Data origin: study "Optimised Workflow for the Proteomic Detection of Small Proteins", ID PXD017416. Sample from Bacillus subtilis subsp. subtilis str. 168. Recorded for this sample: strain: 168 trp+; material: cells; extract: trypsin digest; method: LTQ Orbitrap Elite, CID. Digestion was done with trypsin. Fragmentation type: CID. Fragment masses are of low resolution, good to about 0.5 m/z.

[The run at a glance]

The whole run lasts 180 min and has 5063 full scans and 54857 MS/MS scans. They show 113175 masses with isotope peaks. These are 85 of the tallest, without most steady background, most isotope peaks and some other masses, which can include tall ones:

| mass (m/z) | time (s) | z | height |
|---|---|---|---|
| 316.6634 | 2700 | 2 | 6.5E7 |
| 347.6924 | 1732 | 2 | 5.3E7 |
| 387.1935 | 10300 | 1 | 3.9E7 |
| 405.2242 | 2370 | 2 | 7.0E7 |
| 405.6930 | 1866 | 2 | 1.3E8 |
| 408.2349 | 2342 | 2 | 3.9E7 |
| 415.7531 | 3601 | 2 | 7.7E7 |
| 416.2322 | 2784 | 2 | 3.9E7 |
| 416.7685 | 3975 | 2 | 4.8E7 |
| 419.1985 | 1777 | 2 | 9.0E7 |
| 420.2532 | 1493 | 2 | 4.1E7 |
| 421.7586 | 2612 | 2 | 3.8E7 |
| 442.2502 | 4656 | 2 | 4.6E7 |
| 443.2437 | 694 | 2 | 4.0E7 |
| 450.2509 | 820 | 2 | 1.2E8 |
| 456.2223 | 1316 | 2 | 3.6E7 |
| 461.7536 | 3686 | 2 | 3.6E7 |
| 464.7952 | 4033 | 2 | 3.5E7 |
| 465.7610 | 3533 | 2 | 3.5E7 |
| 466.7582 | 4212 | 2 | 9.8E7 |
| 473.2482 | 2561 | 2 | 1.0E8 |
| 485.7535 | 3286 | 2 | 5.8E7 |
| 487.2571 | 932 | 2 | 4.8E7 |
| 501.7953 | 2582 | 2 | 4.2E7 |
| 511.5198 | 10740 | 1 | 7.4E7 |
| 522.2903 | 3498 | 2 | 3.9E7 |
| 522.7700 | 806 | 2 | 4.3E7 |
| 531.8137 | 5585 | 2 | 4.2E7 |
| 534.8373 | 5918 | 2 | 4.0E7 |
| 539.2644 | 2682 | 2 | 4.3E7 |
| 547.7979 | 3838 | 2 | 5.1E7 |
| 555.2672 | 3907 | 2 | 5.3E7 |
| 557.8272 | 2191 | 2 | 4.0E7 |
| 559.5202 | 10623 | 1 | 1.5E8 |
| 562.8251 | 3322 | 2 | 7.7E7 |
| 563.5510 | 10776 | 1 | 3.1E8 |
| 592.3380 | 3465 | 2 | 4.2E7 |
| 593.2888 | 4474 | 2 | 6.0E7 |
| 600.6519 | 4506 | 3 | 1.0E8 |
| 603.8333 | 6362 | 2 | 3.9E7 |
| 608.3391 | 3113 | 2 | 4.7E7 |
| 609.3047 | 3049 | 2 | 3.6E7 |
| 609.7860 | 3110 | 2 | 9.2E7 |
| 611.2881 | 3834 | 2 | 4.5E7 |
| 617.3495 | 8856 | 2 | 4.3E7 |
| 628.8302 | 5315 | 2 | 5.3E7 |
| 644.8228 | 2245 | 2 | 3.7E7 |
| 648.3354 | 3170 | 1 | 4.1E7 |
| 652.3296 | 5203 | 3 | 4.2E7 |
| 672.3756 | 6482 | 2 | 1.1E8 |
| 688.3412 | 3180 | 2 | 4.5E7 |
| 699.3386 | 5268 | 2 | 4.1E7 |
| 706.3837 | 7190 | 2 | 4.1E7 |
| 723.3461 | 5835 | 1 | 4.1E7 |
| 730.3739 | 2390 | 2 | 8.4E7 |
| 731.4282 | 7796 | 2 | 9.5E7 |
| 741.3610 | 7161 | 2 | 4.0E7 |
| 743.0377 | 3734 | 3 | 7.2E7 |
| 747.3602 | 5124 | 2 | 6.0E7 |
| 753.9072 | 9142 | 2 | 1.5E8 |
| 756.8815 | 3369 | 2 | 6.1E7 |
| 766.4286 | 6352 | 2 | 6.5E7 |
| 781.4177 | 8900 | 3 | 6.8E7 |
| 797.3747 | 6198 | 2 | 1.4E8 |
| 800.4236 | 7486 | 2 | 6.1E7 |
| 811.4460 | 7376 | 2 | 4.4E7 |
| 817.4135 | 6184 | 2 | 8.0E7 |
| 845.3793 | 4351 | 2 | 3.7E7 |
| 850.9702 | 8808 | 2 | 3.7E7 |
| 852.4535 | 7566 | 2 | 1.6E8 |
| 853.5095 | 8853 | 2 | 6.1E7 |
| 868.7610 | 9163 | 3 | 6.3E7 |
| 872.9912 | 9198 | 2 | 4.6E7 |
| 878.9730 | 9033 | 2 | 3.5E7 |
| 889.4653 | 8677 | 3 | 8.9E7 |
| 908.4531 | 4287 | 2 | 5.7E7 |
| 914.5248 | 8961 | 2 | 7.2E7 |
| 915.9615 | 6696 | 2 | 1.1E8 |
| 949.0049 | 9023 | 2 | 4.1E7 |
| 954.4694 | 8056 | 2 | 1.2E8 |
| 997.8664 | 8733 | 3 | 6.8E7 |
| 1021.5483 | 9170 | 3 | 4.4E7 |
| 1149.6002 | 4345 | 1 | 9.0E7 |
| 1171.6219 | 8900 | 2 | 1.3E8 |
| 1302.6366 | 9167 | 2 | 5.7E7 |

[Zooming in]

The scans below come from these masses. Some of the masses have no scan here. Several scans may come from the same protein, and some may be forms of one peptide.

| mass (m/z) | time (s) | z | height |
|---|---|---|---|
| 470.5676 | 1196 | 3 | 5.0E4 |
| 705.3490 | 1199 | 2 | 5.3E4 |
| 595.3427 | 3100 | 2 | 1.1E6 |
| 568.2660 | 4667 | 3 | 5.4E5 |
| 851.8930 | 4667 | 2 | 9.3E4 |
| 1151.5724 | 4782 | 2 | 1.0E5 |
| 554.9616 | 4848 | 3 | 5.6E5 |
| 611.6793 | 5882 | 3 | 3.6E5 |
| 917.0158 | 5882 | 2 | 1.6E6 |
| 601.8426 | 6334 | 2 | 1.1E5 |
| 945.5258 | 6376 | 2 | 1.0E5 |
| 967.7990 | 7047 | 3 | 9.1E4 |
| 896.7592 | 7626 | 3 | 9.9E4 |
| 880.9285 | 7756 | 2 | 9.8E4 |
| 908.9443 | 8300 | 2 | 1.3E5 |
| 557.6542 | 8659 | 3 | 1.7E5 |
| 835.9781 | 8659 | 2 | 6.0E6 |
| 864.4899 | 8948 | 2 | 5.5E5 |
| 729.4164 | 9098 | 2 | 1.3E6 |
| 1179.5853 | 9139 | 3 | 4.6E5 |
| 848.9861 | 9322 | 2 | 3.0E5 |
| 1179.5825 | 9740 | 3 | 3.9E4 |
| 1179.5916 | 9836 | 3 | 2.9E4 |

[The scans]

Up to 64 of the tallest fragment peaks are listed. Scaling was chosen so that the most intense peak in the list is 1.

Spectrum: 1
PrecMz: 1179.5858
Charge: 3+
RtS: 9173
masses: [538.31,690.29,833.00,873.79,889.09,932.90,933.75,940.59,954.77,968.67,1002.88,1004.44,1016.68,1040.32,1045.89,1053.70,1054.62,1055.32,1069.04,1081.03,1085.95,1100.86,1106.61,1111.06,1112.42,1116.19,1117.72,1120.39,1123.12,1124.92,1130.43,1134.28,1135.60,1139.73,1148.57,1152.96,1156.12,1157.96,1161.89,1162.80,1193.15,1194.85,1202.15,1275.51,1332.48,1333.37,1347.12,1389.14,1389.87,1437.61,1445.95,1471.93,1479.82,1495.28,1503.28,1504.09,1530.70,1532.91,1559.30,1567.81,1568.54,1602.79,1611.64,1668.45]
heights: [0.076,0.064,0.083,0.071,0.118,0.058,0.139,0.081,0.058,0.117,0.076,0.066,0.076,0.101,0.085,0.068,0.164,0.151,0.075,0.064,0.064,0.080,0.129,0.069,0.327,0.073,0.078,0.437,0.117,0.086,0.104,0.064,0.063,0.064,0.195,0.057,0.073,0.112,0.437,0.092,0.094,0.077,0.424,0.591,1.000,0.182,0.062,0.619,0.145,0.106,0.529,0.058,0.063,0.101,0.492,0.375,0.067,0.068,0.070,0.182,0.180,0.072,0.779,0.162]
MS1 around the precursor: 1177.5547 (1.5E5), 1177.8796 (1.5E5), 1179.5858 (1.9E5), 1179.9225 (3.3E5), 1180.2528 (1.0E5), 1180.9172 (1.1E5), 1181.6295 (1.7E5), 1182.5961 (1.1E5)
Call: TTISENNLN(+0.98)FYMTAAAELLEDHDAVTVVAAAIK (25%); or TTISEN(+0.98)NLNFYMTAAAELLEDHDAVTVVAAAIK (5%)
The peaks do not settle the modification site.
Source protein: DEAD-box ATP-dependent RNA helicase CshA (cshA, P96614), if the peptide is right
Interpreted peaks, taking the likeliest candidate: {"1194.85": "y12", "833.00": "y16²⁺", "932.90": "y18²⁺", "968.67": "y19²⁺", "1054.62": "y21²⁺", "1120.39": "y22²⁺", "1275.51": "y24²⁺", "1332.48": "y25²⁺", "1389.14": "y26²⁺", "1445.95": "y27²⁺", "1503.28": "y28²⁺", "1567.81": "y29²⁺", "1611.64": "y30²⁺", "1112.42": "y31³⁺", "1135.60": "b10", "1530.70": "b13", "1532.91": "b28²⁺", "1568.54": "b29²⁺", "1111.06": "y22-H2O²⁺"}

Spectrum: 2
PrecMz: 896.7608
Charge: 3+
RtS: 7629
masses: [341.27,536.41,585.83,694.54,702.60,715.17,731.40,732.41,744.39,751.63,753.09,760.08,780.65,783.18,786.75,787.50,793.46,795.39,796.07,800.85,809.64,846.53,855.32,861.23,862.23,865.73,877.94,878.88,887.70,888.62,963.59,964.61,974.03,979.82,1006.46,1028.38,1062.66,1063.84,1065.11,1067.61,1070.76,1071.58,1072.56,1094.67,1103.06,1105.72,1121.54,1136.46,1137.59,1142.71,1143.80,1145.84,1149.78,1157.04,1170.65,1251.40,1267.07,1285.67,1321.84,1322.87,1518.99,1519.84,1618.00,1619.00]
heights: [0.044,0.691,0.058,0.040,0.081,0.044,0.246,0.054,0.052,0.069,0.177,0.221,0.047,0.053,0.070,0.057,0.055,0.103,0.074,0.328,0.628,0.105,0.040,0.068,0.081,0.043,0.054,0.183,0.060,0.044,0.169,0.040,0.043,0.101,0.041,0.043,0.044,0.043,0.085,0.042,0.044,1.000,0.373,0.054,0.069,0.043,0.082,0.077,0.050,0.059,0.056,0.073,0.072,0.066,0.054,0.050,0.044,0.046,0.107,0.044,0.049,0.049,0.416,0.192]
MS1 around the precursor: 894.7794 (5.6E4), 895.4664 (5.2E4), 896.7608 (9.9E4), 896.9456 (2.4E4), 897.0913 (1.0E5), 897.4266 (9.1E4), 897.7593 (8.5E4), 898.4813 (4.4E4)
Call: GLDISGVTHVYNFDVPQDPESYVH (99%)
Source protein: DEAD-box ATP-dependent RNA helicase CshA (cshA, P96614)
Interpreted peaks: {"731.40": "y6", "846.53": "y7", "1071.58": "y9", "536.41": "y9²⁺", "1170.65": "y10", "1285.67": "y11", "1145.84": "y20²⁺", "1142.71": "b11", "702.60": "b13²⁺", "1518.99": "b14", "760.08": "b14²⁺", "1618.00": "b15", "809.64": "b15²⁺", "1028.38": "b19²⁺", "800.85": "b15-H2O²⁺", "979.82": "b18²⁺ or b10", "732.41": "y6 isotope", "1072.56": "y9 isotope", "1519.84": "b14 isotope", "1619.00": "b15 isotope"}

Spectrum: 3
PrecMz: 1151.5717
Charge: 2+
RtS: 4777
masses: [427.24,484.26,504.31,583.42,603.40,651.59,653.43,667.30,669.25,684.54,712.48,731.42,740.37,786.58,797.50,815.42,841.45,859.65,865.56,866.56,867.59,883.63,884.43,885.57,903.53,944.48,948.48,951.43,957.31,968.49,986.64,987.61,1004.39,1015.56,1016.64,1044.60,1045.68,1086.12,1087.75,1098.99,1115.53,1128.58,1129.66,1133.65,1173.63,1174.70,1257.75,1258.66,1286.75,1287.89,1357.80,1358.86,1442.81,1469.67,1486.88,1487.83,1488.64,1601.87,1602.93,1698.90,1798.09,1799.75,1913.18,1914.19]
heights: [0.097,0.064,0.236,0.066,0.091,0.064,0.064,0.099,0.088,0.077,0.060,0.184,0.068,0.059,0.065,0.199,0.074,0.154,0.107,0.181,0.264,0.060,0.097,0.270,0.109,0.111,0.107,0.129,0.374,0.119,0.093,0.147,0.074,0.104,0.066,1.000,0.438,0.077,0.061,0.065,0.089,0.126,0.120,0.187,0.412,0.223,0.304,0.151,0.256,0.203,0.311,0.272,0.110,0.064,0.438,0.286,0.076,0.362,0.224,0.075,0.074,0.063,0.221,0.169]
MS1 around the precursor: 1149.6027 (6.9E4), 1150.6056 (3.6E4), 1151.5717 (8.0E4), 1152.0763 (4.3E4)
Call: MKEPTLDEALEGQQQVTVER as its M+1 isotope (99%)
Source protein: DEAD-box ATP-dependent RNA helicase CshA (cshA, P96614)
Interpreted peaks: {"504.31": "y4", "603.40": "y5", "731.42": "y6", "859.65": "y7", "987.61": "y8", "1044.60": "y9", "1173.63": "y10", "1286.75": "y11", "1357.80": "y12", "1486.88": "y13", "1601.87": "y14", "1913.18": "y17", "957.31": "y17²⁺", "815.42": "b7", "944.48": "b8", "1015.56": "b9", "1128.58": "b10", "1257.75": "b11", "1442.81": "b13", "1698.90": "b15", "1469.67": "y13-NH3", "797.50": "b7-H2O", "1016.64": "b9 isotope", "1045.68": "y9 isotope", "1174.70": "y10 isotope", "1258.66": "b11 isotope", "1287.89": "y11 isotope", "1358.86": "y12 isotope", "1487.83": "y13 isotope", "1602.93": "y14 isotope", "1914.19": "y17 isotope"}

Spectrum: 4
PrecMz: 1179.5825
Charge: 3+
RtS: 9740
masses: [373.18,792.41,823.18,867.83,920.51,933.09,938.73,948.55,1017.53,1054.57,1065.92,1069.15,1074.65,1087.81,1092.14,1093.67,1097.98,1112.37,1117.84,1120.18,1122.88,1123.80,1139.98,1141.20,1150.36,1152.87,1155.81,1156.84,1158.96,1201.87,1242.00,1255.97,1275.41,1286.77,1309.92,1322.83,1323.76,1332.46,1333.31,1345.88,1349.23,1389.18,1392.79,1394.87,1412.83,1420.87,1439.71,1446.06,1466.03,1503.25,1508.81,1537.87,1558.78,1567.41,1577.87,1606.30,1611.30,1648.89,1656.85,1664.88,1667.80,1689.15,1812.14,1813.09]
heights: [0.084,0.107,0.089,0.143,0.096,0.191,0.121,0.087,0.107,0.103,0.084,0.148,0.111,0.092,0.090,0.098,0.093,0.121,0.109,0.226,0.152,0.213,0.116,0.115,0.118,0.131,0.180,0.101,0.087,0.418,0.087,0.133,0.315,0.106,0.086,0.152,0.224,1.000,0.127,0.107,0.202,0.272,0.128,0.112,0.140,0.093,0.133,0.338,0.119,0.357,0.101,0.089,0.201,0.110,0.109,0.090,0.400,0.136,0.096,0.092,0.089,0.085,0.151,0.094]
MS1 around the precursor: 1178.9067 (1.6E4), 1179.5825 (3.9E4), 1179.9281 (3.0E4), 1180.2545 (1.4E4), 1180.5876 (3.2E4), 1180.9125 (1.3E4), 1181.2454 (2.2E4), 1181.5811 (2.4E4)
Call: TTISENNLN(+0.98)FYMTAAAELLEDHDAVTVVAAAIK (65%); or TTISENN(+0.98)LNFYMTAAAELLEDHDAVTVVAAAIK (10%); or TTISEN(+0.98)NLNFYMTAAAELLEDHDAVTVVAAAIK (5%)
The peaks do not settle the modification site.
Source protein: DEAD-box ATP-dependent RNA helicase CshA (cshA, P96614)
Interpreted peaks, taking the likeliest candidate: {"1309.92": "y13", "1664.88": "y16", "933.09": "y18²⁺", "1054.57": "y21²⁺", "1120.18": "y22²⁺", "1201.87": "y23²⁺", "1275.41": "y24²⁺", "1332.46": "y25²⁺", "1389.18": "y26²⁺", "1446.06": "y27²⁺", "1503.25": "y28²⁺", "1611.30": "y30²⁺", "1074.65": "y30³⁺", "1667.80": "y31²⁺", "1112.37": "y31³⁺", "1323.76": "y25-H2O²⁺"}

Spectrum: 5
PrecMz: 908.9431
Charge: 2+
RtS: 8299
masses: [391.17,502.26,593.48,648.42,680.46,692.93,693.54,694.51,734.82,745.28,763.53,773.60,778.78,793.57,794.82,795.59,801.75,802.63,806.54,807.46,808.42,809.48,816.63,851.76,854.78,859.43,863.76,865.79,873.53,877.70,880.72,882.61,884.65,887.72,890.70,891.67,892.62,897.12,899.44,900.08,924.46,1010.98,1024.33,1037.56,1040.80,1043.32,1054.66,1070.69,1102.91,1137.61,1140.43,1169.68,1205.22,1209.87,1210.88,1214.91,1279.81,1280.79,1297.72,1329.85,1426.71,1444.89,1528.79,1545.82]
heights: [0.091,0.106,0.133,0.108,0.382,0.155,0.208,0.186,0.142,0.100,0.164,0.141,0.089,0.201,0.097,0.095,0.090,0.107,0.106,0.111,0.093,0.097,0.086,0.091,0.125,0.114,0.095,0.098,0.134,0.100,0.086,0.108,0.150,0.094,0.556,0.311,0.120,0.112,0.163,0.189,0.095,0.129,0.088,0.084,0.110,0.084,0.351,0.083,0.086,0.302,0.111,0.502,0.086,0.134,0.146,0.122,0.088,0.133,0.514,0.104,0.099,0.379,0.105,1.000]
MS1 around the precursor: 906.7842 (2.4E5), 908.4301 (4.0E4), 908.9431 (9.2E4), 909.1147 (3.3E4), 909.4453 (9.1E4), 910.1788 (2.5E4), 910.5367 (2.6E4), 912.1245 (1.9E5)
Call: (+57.02)-TITFQDFNLSSDLMK (50%)
Source protein: DEAD-box ATP-dependent RNA helicase CshA (cshA, P96614), if the peptide is right
Interpreted peaks: {"593.48": "y5", "680.46": "y6", "793.57": "y7", "1054.66": "y9", "1169.68": "y10", "1297.72": "y11", "1444.89": "y12", "1545.82": "y13", "773.60": "y13²⁺", "648.42": "b5", "763.53": "b6", "1137.61": "b9", "1426.71": "b12", "1528.79": "y13-NH3", "900.08": "precursor-H2O²⁺"}

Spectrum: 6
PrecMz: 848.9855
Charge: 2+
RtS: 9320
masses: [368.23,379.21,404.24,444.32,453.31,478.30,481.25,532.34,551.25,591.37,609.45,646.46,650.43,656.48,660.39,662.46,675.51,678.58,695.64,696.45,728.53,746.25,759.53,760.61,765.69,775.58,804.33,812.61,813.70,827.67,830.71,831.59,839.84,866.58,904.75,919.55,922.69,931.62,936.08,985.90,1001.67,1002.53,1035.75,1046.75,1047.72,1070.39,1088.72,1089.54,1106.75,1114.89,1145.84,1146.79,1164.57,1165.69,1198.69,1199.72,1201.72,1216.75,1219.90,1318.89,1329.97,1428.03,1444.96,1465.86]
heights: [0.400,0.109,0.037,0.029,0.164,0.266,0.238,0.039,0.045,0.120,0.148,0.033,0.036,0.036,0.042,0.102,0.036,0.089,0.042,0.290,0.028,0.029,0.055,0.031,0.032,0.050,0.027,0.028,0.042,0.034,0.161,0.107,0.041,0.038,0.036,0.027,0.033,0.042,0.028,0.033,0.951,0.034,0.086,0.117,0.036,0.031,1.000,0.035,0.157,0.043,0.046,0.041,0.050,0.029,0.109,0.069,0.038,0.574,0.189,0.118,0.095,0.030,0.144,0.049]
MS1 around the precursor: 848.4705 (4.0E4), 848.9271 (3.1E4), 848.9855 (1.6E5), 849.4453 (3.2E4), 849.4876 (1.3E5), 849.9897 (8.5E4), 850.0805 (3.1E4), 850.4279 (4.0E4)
Call: (+26.02)-LLDIQSPELAIVFGR (90%)
Source protein: DEAD-box ATP-dependent RNA helicase CshA (cshA, P96614)
Interpreted peaks: {"379.21": "y3", "478.30": "y4", "662.46": "y6", "1001.67": "y9", "1088.72": "y10", "1216.75": "y11", "1329.97": "y12", "1444.96": "y13", "368.23": "b3", "481.25": "b4", "609.45": "b5", "696.45": "b6", "922.69": "b8", "1035.75": "b9", "1106.75": "b10", "1219.90": "b11", "1318.89": "b12", "1465.86": "b13", "1198.69": "y11-H2O", "678.58": "b6-H2O", "1201.72": "b11-H2O", "591.37": "y5 or b5-H2O", "1002.53": "y9 isotope"}

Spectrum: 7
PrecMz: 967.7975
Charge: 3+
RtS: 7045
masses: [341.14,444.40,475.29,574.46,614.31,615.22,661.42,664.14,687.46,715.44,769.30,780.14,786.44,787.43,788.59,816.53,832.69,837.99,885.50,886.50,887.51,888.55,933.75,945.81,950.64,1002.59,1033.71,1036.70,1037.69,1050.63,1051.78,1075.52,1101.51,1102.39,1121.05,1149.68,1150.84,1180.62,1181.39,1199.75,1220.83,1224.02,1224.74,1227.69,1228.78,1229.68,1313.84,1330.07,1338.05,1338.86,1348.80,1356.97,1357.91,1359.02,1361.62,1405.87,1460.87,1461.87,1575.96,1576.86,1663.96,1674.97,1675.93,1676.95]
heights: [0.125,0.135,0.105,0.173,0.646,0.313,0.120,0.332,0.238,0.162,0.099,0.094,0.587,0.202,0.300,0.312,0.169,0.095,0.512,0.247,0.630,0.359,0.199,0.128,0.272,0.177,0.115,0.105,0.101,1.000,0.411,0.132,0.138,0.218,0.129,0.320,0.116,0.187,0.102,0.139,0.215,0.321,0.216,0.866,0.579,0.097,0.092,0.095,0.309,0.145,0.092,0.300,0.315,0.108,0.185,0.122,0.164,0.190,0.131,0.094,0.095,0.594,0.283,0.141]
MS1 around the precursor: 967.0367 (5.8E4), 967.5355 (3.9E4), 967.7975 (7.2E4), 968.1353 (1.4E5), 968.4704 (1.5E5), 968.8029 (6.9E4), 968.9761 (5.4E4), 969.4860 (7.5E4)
Call: (+57.02)-GLDISGVTHVYNFDVPQDPESYVHR (40%); or GLD(+57.02)ISGVTHVYNFDVPQDPESYVHR (5%)
The peaks do not settle the modification site.
Source protein: DEAD-box ATP-dependent RNA helicase CshA (cshA, P96614), if the peptide is right
Interpreted peaks, taking the likeliest candidate: {"574.46": "y4", "661.42": "y5", "887.51": "y7", "444.40": "y7²⁺", "1002.59": "y8", "1227.69": "y10", "614.31": "y10²⁺", "664.14": "y11²⁺", "933.75": "y15²⁺", "1102.39": "y18²⁺", "1224.02": "y21²⁺", "816.53": "y21³⁺", "1338.05": "y23²⁺", "1036.70": "b10", "1199.75": "b11", "1313.84": "b12", "1460.87": "b13", "1575.96": "b14", "788.59": "b14²⁺", "1674.97": "b15", "837.99": "b15²⁺", "950.64": "b17²⁺", "1121.05": "b20²⁺", "888.55": "y7 isotope", "1228.78": "y10 isotope", "1576.86": "b14 isotope", "1675.93": "b15 isotope"}

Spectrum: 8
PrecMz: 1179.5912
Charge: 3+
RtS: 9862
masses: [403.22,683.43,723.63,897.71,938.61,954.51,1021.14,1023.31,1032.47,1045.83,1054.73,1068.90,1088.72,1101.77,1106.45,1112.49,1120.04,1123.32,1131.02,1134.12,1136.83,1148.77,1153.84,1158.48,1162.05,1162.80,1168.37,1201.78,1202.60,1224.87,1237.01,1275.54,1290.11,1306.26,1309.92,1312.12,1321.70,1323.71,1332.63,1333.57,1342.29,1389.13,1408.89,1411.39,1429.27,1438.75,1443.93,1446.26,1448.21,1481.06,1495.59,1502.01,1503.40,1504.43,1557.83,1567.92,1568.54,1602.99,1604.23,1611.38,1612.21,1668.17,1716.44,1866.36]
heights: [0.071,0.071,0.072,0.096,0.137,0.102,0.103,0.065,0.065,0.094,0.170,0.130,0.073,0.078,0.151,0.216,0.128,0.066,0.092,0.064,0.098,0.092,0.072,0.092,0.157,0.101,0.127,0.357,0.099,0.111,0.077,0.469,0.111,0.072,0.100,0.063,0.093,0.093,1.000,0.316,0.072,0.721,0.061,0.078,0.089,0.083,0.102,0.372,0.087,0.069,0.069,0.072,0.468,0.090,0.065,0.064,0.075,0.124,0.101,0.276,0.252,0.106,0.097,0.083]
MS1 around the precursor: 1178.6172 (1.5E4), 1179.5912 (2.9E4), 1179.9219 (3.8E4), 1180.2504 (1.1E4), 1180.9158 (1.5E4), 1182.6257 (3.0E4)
Call: TTISENNLN(+0.98)FYMTAAAELLEDHDAVTVVAAAIK (85%); or TTISENN(+0.98)LNFYMTAAAELLEDHDAVTVVAAAIK (5%)
The peaks do not settle the modification site.
Source protein: DEAD-box ATP-dependent RNA helicase CshA (cshA, P96614)
Interpreted peaks, taking the likeliest candidate: {"1309.92": "y13", "1438.75": "y14", "897.71": "y17²⁺", "1054.73": "y21²⁺", "1120.04": "y22²⁺", "1201.78": "y23²⁺", "1275.54": "y24²⁺", "1332.63": "y25²⁺", "1389.13": "y26²⁺", "1446.26": "y27²⁺", "1503.40": "y28²⁺", "1567.92": "y29²⁺", "1611.38": "y30²⁺", "1668.17": "y31²⁺", "1112.49": "y31³⁺", "403.22": "b4", "1568.54": "b29²⁺", "1323.71": "y25-H2O²⁺", "1045.83": "y29³⁺ or y21-H2O²⁺"}

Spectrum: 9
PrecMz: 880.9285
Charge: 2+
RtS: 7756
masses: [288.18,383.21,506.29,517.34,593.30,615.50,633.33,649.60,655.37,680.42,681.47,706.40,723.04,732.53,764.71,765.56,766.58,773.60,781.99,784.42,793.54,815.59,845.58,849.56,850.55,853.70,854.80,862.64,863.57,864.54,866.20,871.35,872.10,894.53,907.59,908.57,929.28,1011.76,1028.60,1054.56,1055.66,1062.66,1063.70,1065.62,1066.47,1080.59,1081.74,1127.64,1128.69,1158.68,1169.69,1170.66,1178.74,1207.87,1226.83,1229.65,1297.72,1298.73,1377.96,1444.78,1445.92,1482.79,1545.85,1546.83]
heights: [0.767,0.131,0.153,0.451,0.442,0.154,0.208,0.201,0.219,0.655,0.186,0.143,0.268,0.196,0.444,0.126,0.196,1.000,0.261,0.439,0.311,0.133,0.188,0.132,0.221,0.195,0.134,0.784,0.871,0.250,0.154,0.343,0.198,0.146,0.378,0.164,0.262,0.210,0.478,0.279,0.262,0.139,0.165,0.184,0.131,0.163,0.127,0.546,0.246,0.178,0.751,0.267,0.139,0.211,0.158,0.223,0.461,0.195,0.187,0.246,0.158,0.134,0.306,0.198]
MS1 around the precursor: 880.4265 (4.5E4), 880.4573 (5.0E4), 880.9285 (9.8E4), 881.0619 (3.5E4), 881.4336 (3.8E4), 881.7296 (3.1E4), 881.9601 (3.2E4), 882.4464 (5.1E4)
Call: TITFQDFNLSSDLMK as its M+1 isotope (90%)
Source protein: DEAD-box ATP-dependent RNA helicase CshA (cshA, P96614)
Interpreted peaks: {"506.29": "y4", "593.30": "y5", "680.42": "y6", "793.54": "y7", "907.59": "y8", "1054.56": "y9", "1169.69": "y10", "1297.72": "y11", "649.60": "y11²⁺", "1444.78": "y12", "723.04": "y12²⁺", "1545.85": "y13", "773.60": "y13²⁺", "706.40": "b6", "1080.59": "b9", "1482.79": "b13", "1062.66": "b9-H2O", "1063.70": "b9-NH3", "288.18": "a3", "871.35": "precursor-H2O²⁺", "681.47": "y6 isotope", "908.57": "y8 isotope", "1081.74": "b9 isotope", "1170.66": "y10 isotope", "1298.73": "y11 isotope", "1445.92": "y12 isotope", "1546.83": "y13 isotope"}

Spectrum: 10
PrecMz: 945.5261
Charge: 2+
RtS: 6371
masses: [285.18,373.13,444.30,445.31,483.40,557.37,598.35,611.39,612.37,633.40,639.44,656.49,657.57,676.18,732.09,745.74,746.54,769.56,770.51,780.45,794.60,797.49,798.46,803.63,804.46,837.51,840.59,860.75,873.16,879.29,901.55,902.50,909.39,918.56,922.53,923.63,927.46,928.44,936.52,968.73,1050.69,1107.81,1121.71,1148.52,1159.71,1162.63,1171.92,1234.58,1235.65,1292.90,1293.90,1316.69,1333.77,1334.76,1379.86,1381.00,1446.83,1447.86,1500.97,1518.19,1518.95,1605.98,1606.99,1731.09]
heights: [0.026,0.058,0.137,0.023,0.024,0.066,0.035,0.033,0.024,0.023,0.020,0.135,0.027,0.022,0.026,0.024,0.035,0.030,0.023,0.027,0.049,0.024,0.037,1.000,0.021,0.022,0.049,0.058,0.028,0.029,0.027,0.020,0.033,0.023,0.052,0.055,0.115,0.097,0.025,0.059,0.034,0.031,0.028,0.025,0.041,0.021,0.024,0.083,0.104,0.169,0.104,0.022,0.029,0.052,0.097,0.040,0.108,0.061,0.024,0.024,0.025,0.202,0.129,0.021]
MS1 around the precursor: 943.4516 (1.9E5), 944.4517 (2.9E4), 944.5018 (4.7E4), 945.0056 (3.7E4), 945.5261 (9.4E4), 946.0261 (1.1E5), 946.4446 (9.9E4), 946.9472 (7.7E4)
Call: (+57.02)-INPESPNIQAIVIAPTR (85%)
Source protein: DEAD-box ATP-dependent RNA helicase CshA (cshA, P96614)
Interpreted peaks: {"373.13": "y3", "444.30": "y4", "557.37": "y5", "656.49": "y6", "769.56": "y7", "840.59": "y8", "968.73": "y9", "1292.90": "y12", "1379.86": "y13", "1605.98": "y15", "803.63": "y15²⁺", "860.75": "y16²⁺", "285.18": "b2", "598.35": "b5", "922.53": "b8", "1050.69": "b9", "1121.71": "b10", "1234.58": "b11", "1333.77": "b12", "1446.83": "b13", "639.44": "y6-NH3", "1316.69": "b12-NH3", "1500.97": "b14-NH3", "483.40": "a4", "445.31": "y4 isotope", "657.57": "y6 isotope", "1293.90": "y12 isotope", "1381.00": "y13 isotope", "1447.86": "b13 isotope", "1606.99": "y15 isotope"}

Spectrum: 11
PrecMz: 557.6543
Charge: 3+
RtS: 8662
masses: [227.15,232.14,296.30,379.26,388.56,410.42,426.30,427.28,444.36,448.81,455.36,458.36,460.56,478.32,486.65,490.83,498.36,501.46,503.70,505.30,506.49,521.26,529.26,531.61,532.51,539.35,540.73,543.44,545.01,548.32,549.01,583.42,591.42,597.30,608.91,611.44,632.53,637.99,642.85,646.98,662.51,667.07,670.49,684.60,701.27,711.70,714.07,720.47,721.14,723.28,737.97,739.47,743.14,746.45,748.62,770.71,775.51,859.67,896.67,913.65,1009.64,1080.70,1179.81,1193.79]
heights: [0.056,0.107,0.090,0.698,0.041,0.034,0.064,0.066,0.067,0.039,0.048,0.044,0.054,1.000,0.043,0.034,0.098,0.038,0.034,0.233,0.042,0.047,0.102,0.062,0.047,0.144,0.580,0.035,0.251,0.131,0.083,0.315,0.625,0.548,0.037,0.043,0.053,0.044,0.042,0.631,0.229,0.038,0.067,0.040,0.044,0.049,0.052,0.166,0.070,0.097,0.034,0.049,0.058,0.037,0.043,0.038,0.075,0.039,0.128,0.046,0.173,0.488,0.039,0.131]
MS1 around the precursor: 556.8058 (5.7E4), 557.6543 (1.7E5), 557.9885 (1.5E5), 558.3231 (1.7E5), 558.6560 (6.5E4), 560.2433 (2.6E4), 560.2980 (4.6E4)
Relative to scan 6, this peptide measures about 26.02 Da lighter. The peaks in common include scan 6's y3, y4 and y6. Shifted by that mass: that scan's b4 to 455.36, b5 to 583.42, b6 to 670.49, b8 to 896.67, b9 to 1009.64.
Call: LLDIQSPELAIVFGR (99%)
Source protein: DEAD-box ATP-dependent RNA helicase CshA (cshA, P96614)
Interpreted peaks: {"232.14": "y2", "379.26": "y3", "478.32": "y4", "591.42": "y5", "296.30": "y5²⁺", "662.51": "y6", "775.51": "y7", "388.56": "y7²⁺", "501.46": "y9²⁺", "545.01": "y10²⁺", "608.91": "y11²⁺", "723.28": "y13²⁺", "227.15": "b2", "455.36": "b4", "583.42": "b5", "670.49": "b6", "896.67": "b8", "448.81": "b8²⁺", "1009.64": "b9", "505.30": "b9²⁺", "1080.70": "b10", "540.73": "b10²⁺", "1193.79": "b11", "597.30": "b11²⁺", "646.98": "b12²⁺", "720.47": "b13²⁺", "637.99": "b12-H2O²⁺"}

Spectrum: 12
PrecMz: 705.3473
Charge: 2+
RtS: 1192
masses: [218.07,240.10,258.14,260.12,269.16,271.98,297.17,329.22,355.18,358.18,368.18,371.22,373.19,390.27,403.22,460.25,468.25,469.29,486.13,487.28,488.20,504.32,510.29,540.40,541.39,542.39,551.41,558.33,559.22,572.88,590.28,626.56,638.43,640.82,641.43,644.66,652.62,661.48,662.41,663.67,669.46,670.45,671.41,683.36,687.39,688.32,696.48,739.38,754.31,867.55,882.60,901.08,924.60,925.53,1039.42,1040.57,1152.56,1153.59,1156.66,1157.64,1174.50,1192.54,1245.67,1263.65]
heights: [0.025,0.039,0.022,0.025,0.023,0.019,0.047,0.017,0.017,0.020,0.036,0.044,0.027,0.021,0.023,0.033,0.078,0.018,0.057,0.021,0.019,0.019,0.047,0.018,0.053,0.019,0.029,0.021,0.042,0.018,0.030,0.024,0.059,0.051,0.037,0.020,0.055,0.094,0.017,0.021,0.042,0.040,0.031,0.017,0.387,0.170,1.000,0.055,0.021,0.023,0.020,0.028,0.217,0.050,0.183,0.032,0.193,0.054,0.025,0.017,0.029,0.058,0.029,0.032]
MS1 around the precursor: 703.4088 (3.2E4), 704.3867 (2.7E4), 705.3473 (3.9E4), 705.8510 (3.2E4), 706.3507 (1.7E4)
Call: EKLDGQTQYEAK (99%)
Source protein: Cell shape-determining protein MreC (mreC, Q01466)
Interpreted peaks: {"218.07": "y2", "510.29": "y4", "638.43": "y5", "739.38": "y6", "867.55": "y7", "924.60": "y8", "1039.42": "y9", "1152.56": "y10", "640.82": "y11²⁺", "258.14": "b2", "371.22": "b3", "486.13": "b4", "1192.54": "b10", "329.22": "y3-H2O", "240.10": "b2-H2O", "468.25": "b4-H2O", "754.31": "b7-H2O", "1174.50": "b10-H2O", "1245.67": "b11-H2O", "696.48": "precursor-H2O²⁺", "487.28": "b4 isotope", "925.53": "y8 isotope", "1040.57": "y9 isotope", "1153.59": "y10 isotope"}

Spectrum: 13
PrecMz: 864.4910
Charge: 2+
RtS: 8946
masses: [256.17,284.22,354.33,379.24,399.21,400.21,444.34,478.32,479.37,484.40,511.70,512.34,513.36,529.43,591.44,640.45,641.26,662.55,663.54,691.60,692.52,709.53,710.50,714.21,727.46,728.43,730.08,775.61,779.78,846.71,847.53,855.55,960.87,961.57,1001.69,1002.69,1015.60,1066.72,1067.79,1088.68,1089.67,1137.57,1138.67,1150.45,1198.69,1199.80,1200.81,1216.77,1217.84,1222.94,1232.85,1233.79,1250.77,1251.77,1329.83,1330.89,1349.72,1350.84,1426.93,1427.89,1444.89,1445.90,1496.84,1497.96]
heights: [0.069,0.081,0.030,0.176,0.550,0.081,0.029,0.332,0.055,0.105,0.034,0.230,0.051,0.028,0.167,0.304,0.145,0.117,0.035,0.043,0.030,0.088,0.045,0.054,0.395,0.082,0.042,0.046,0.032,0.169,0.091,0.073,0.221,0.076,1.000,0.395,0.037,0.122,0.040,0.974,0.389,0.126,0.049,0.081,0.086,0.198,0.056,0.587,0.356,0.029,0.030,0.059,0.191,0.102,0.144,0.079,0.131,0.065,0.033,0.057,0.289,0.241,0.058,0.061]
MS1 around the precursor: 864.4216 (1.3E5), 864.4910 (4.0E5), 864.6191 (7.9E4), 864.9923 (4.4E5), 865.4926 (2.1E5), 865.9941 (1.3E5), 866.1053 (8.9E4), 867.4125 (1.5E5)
Against scan 11, this peptide measures about 57.03 Da heavier. Recurring here: scan 11's y3, y4, y5, y6 and y7. Moved by the same mass: that scan's b2 to 284.22, b4 to 512.34, b5 to 640.45, b6 to 727.46, b9 to 1066.72.
Call: (+57.02)-LLDIQSPELAIVFGR (90%)
Source protein: DEAD-box ATP-dependent RNA helicase CshA (cshA, P96614)
Interpreted peaks: {"379.24": "y3", "478.32": "y4", "591.44": "y5", "662.55": "y6", "775.61": "y7", "1001.69": "y9", "1088.68": "y10", "1216.77": "y11", "1329.83": "y12", "1444.89": "y13", "284.22": "b2", "399.21": "b3", "512.34": "b4", "640.45": "b5", "727.46": "b6", "1066.72": "b9", "1137.57": "b10", "1250.77": "b11", "1349.72": "b12", "1496.84": "b13", "1198.69": "y11-H2O", "1199.80": "y11-NH3", "1426.93": "y13-H2O", "1427.89": "y13-NH3", "709.53": "b6-H2O", "1232.85": "b11-H2O", "1233.79": "b11-NH3", "256.17": "a2", "484.40": "a4", "855.55": "precursor-H2O²⁺", "400.21": "b3 isotope", "479.37": "y4 isotope", "513.36": "b4 isotope", "641.26": "b5 isotope", "663.54": "y6 isotope", "728.43": "b6 isotope", "1002.69": "y9 isotope", "1067.79": "b9 isotope", "1089.67": "y10 isotope", "1138.67": "b10 isotope", "1200.81": "y11-NH3 isotope", "1217.84": "y11 isotope", "1251.77": "b11 isotope", "1330.89": "y12 isotope", "1350.84": "b12 isotope", "1445.90": "y13 isotope", "1497.96": "b13 isotope"}

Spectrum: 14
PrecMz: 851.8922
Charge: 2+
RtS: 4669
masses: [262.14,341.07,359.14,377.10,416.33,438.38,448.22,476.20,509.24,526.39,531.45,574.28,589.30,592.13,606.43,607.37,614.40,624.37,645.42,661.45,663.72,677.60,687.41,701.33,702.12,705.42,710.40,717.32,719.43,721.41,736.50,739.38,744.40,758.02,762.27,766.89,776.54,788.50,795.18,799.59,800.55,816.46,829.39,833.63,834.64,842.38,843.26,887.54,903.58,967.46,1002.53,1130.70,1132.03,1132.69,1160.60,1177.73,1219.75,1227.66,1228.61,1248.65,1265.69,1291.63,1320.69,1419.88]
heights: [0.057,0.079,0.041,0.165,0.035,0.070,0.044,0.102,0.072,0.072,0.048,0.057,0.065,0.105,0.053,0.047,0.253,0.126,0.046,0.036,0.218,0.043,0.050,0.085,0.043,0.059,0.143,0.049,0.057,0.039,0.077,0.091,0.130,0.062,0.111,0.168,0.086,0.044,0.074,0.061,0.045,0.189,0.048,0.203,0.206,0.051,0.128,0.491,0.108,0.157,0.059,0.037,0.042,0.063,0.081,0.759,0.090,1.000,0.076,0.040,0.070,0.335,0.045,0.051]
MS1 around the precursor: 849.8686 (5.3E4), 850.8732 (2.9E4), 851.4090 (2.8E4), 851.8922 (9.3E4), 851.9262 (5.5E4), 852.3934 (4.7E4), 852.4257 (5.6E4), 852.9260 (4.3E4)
Call: NFDVPQDPESYVHR (99%)
Source protein: DEAD-box ATP-dependent RNA helicase CshA (cshA, P96614)
Interpreted peaks: {"574.28": "y4", "661.45": "y5", "887.54": "y7", "1002.53": "y8", "1130.70": "y9", "1227.66": "y10", "614.40": "y10²⁺", "663.72": "y11²⁺", "721.41": "y12²⁺", "262.14": "b2", "377.10": "b3", "476.20": "b4", "701.33": "b6", "816.46": "b7", "359.14": "b3-H2O", "448.22": "a4", "843.26": "precursor-H2O²⁺", "1228.61": "y10 isotope"}

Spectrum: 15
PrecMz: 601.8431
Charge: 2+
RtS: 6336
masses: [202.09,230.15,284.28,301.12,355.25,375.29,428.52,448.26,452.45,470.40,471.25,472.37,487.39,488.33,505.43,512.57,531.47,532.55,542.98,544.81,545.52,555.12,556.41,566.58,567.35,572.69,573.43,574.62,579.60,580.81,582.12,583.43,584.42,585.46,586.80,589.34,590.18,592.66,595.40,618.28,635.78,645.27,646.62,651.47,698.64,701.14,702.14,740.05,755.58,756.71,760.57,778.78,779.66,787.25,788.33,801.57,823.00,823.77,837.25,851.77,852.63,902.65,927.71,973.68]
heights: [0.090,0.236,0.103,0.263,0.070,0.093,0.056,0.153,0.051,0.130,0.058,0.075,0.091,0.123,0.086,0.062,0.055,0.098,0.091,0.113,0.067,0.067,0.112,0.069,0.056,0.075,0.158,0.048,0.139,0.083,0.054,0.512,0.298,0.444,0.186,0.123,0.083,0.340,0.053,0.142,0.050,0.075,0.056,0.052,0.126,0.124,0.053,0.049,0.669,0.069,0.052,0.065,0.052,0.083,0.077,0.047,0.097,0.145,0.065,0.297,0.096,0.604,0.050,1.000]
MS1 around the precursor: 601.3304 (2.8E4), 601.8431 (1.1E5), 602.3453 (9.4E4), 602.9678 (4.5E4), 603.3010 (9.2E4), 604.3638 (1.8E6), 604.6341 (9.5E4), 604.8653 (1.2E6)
Call: (+57.02)-TAAFGIPLVEK (65%)
Source protein: DEAD-box ATP-dependent RNA helicase CshA (cshA, P96614), if the peptide is right
Interpreted peaks: {"375.29": "y3", "488.33": "y4", "585.46": "y5", "698.64": "y6", "755.58": "y7", "902.65": "y8", "973.68": "y9", "230.15": "b2", "301.12": "b3", "448.26": "b4", "505.43": "b5", "618.28": "b6", "927.71": "b9", "470.40": "y4-H2O", "202.09": "a2", "487.39": "y9²⁺ or b5-H2O", "592.66": "precursor-H2O²⁺", "756.71": "y7 isotope"}

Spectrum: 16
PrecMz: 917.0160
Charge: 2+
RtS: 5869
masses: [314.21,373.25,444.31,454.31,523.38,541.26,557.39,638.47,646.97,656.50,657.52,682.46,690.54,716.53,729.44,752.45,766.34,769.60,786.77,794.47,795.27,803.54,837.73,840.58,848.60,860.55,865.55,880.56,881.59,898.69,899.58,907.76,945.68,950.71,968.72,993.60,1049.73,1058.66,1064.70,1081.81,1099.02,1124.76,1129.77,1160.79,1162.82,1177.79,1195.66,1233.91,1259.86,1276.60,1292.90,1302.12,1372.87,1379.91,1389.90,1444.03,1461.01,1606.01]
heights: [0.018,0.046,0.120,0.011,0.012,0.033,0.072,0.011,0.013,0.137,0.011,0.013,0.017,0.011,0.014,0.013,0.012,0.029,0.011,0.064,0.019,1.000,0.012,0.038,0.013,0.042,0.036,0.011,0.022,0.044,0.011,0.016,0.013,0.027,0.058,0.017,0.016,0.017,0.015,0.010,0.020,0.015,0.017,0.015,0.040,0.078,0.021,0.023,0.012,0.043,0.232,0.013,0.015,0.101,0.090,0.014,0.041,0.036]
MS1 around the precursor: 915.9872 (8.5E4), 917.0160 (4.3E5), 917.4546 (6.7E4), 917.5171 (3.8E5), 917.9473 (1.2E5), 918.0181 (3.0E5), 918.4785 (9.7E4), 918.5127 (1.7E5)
Relative to scan 10, this peptide measures about 57.02 Da lighter. The peaks in common include that scan's y7, y8, y9, y12, y13, y15, y15²⁺ and y16²⁺. Shifted by that mass: scan 10's b5 to 541.26, b8 to 865.55, b9 to 993.60, b13 to 1389.90.
Call: INPESPNIQAIVIAPTR (99%)
Source protein: DEAD-box ATP-dependent RNA helicase CshA (cshA, P96614)
Interpreted peaks: {"373.25": "y3", "444.31": "y4", "557.39": "y5", "656.50": "y6", "769.60": "y7", "840.58": "y8", "968.72": "y9", "1195.66": "y11", "1292.90": "y12", "1379.91": "y13", "1606.01": "y15", "803.54": "y15²⁺", "860.55": "y16²⁺", "541.26": "b5", "865.55": "b8", "993.60": "b9", "1389.90": "b13", "1461.01": "b14", "950.71": "y9-H2O", "794.47": "y15-H2O²⁺", "657.52": "y6 isotope"}

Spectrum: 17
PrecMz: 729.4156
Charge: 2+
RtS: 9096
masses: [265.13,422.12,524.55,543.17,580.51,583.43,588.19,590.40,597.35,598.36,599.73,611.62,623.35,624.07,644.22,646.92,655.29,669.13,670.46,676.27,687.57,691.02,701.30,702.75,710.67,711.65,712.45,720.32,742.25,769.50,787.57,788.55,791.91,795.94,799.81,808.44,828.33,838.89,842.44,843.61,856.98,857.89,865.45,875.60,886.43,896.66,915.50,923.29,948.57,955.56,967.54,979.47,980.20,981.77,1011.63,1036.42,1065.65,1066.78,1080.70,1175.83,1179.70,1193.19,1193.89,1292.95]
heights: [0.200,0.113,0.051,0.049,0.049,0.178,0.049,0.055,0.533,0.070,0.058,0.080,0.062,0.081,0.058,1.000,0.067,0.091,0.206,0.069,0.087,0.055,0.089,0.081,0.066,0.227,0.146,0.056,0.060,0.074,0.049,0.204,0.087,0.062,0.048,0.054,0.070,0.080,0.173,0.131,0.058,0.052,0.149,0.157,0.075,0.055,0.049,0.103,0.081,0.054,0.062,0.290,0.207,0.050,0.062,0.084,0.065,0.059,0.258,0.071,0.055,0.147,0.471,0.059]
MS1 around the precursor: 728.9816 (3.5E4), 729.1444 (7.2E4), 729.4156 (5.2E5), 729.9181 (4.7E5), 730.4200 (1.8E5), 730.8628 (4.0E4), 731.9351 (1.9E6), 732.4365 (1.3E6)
Compared with scan 11, this peptide measures about 213.12 Da lighter. Shared peaks include scan 11's b5, b6, b8, b10 and b11. Moved by the same mass: scan 11's y4 to 265.13 (y2 here).
Call: LLDIQSPELAIVF (99%)
Source protein: DEAD-box ATP-dependent RNA helicase CshA (cshA, P96614)
Interpreted peaks: {"265.13": "y2", "788.55": "y7", "875.60": "y8", "583.43": "b5", "670.46": "b6", "896.66": "b8", "1080.70": "b10", "1193.89": "b11", "1292.95": "b12", "1175.83": "b11-H2O"}

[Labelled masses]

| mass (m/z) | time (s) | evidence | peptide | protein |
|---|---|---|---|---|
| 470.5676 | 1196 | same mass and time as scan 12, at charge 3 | EKLDGQTQYEAK | mreC |
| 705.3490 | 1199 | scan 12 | EKLDGQTQYEAK | mreC |
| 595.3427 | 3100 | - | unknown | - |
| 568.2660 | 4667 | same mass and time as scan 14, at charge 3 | NFDVPQDPESYVHR | cshA |
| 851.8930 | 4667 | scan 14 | NFDVPQDPESYVHR | cshA |
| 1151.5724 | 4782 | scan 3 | MKEPTLDEALEGQQQVTVER as its M+1 isotope | cshA |
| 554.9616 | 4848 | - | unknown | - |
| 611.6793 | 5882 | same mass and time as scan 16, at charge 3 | INPESPNIQAIVIAPTR | cshA |
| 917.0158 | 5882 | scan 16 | INPESPNIQAIVIAPTR | cshA |
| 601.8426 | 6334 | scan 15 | (+57.02)-TAAFGIPLVEK (uncertain) | cshA, if the peptide is right |
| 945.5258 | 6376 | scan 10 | (+57.02)-INPESPNIQAIVIAPTR | cshA |
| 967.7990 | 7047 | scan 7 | (+57.02)-GLDISGVTHVYNFDVPQDPESYVHR (only a guess) | cshA, if the peptide is right |
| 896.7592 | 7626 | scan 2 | GLDISGVTHVYNFDVPQDPESYVH | cshA |
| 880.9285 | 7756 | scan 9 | TITFQDFNLSSDLMK as its M+1 isotope | cshA |
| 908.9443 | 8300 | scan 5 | (+57.02)-TITFQDFNLSSDLMK (uncertain) | cshA, if the peptide is right |
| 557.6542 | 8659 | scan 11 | LLDIQSPELAIVFGR | cshA |
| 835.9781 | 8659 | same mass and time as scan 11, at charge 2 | LLDIQSPELAIVFGR | cshA |
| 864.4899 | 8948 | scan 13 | (+57.02)-LLDIQSPELAIVFGR | cshA |
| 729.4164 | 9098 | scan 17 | LLDIQSPELAIVF | cshA |
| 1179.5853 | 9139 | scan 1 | TTISENNLN(+0.98)FYMTAAAELLEDHDAVTVVAAAIK (only a guess) | cshA, if the peptide is right |
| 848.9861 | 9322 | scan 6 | (+26.02)-LLDIQSPELAIVFGR | cshA |
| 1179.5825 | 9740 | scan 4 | TTISENNLN(+0.98)FYMTAAAELLEDHDAVTVVAAAIK (site uncertain) | cshA |
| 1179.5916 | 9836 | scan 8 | TTISENNLN(+0.98)FYMTAAAELLEDHDAVTVVAAAIK (site uncertain) | cshA |

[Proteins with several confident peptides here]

- Scans 2, 3, 4, 6, 8, 9, 10, 11, 13, 14, 16 and 17: 8 peptides of DEAD-box ATP-dependent RNA helicase CshA (cshA, P96614). These scans cover residues 2-16, 65-81, 235-249, 304-328, 367-386 and 389-421 of its 494 residues. Scans 1, 5, 7 and 15 may belong here too.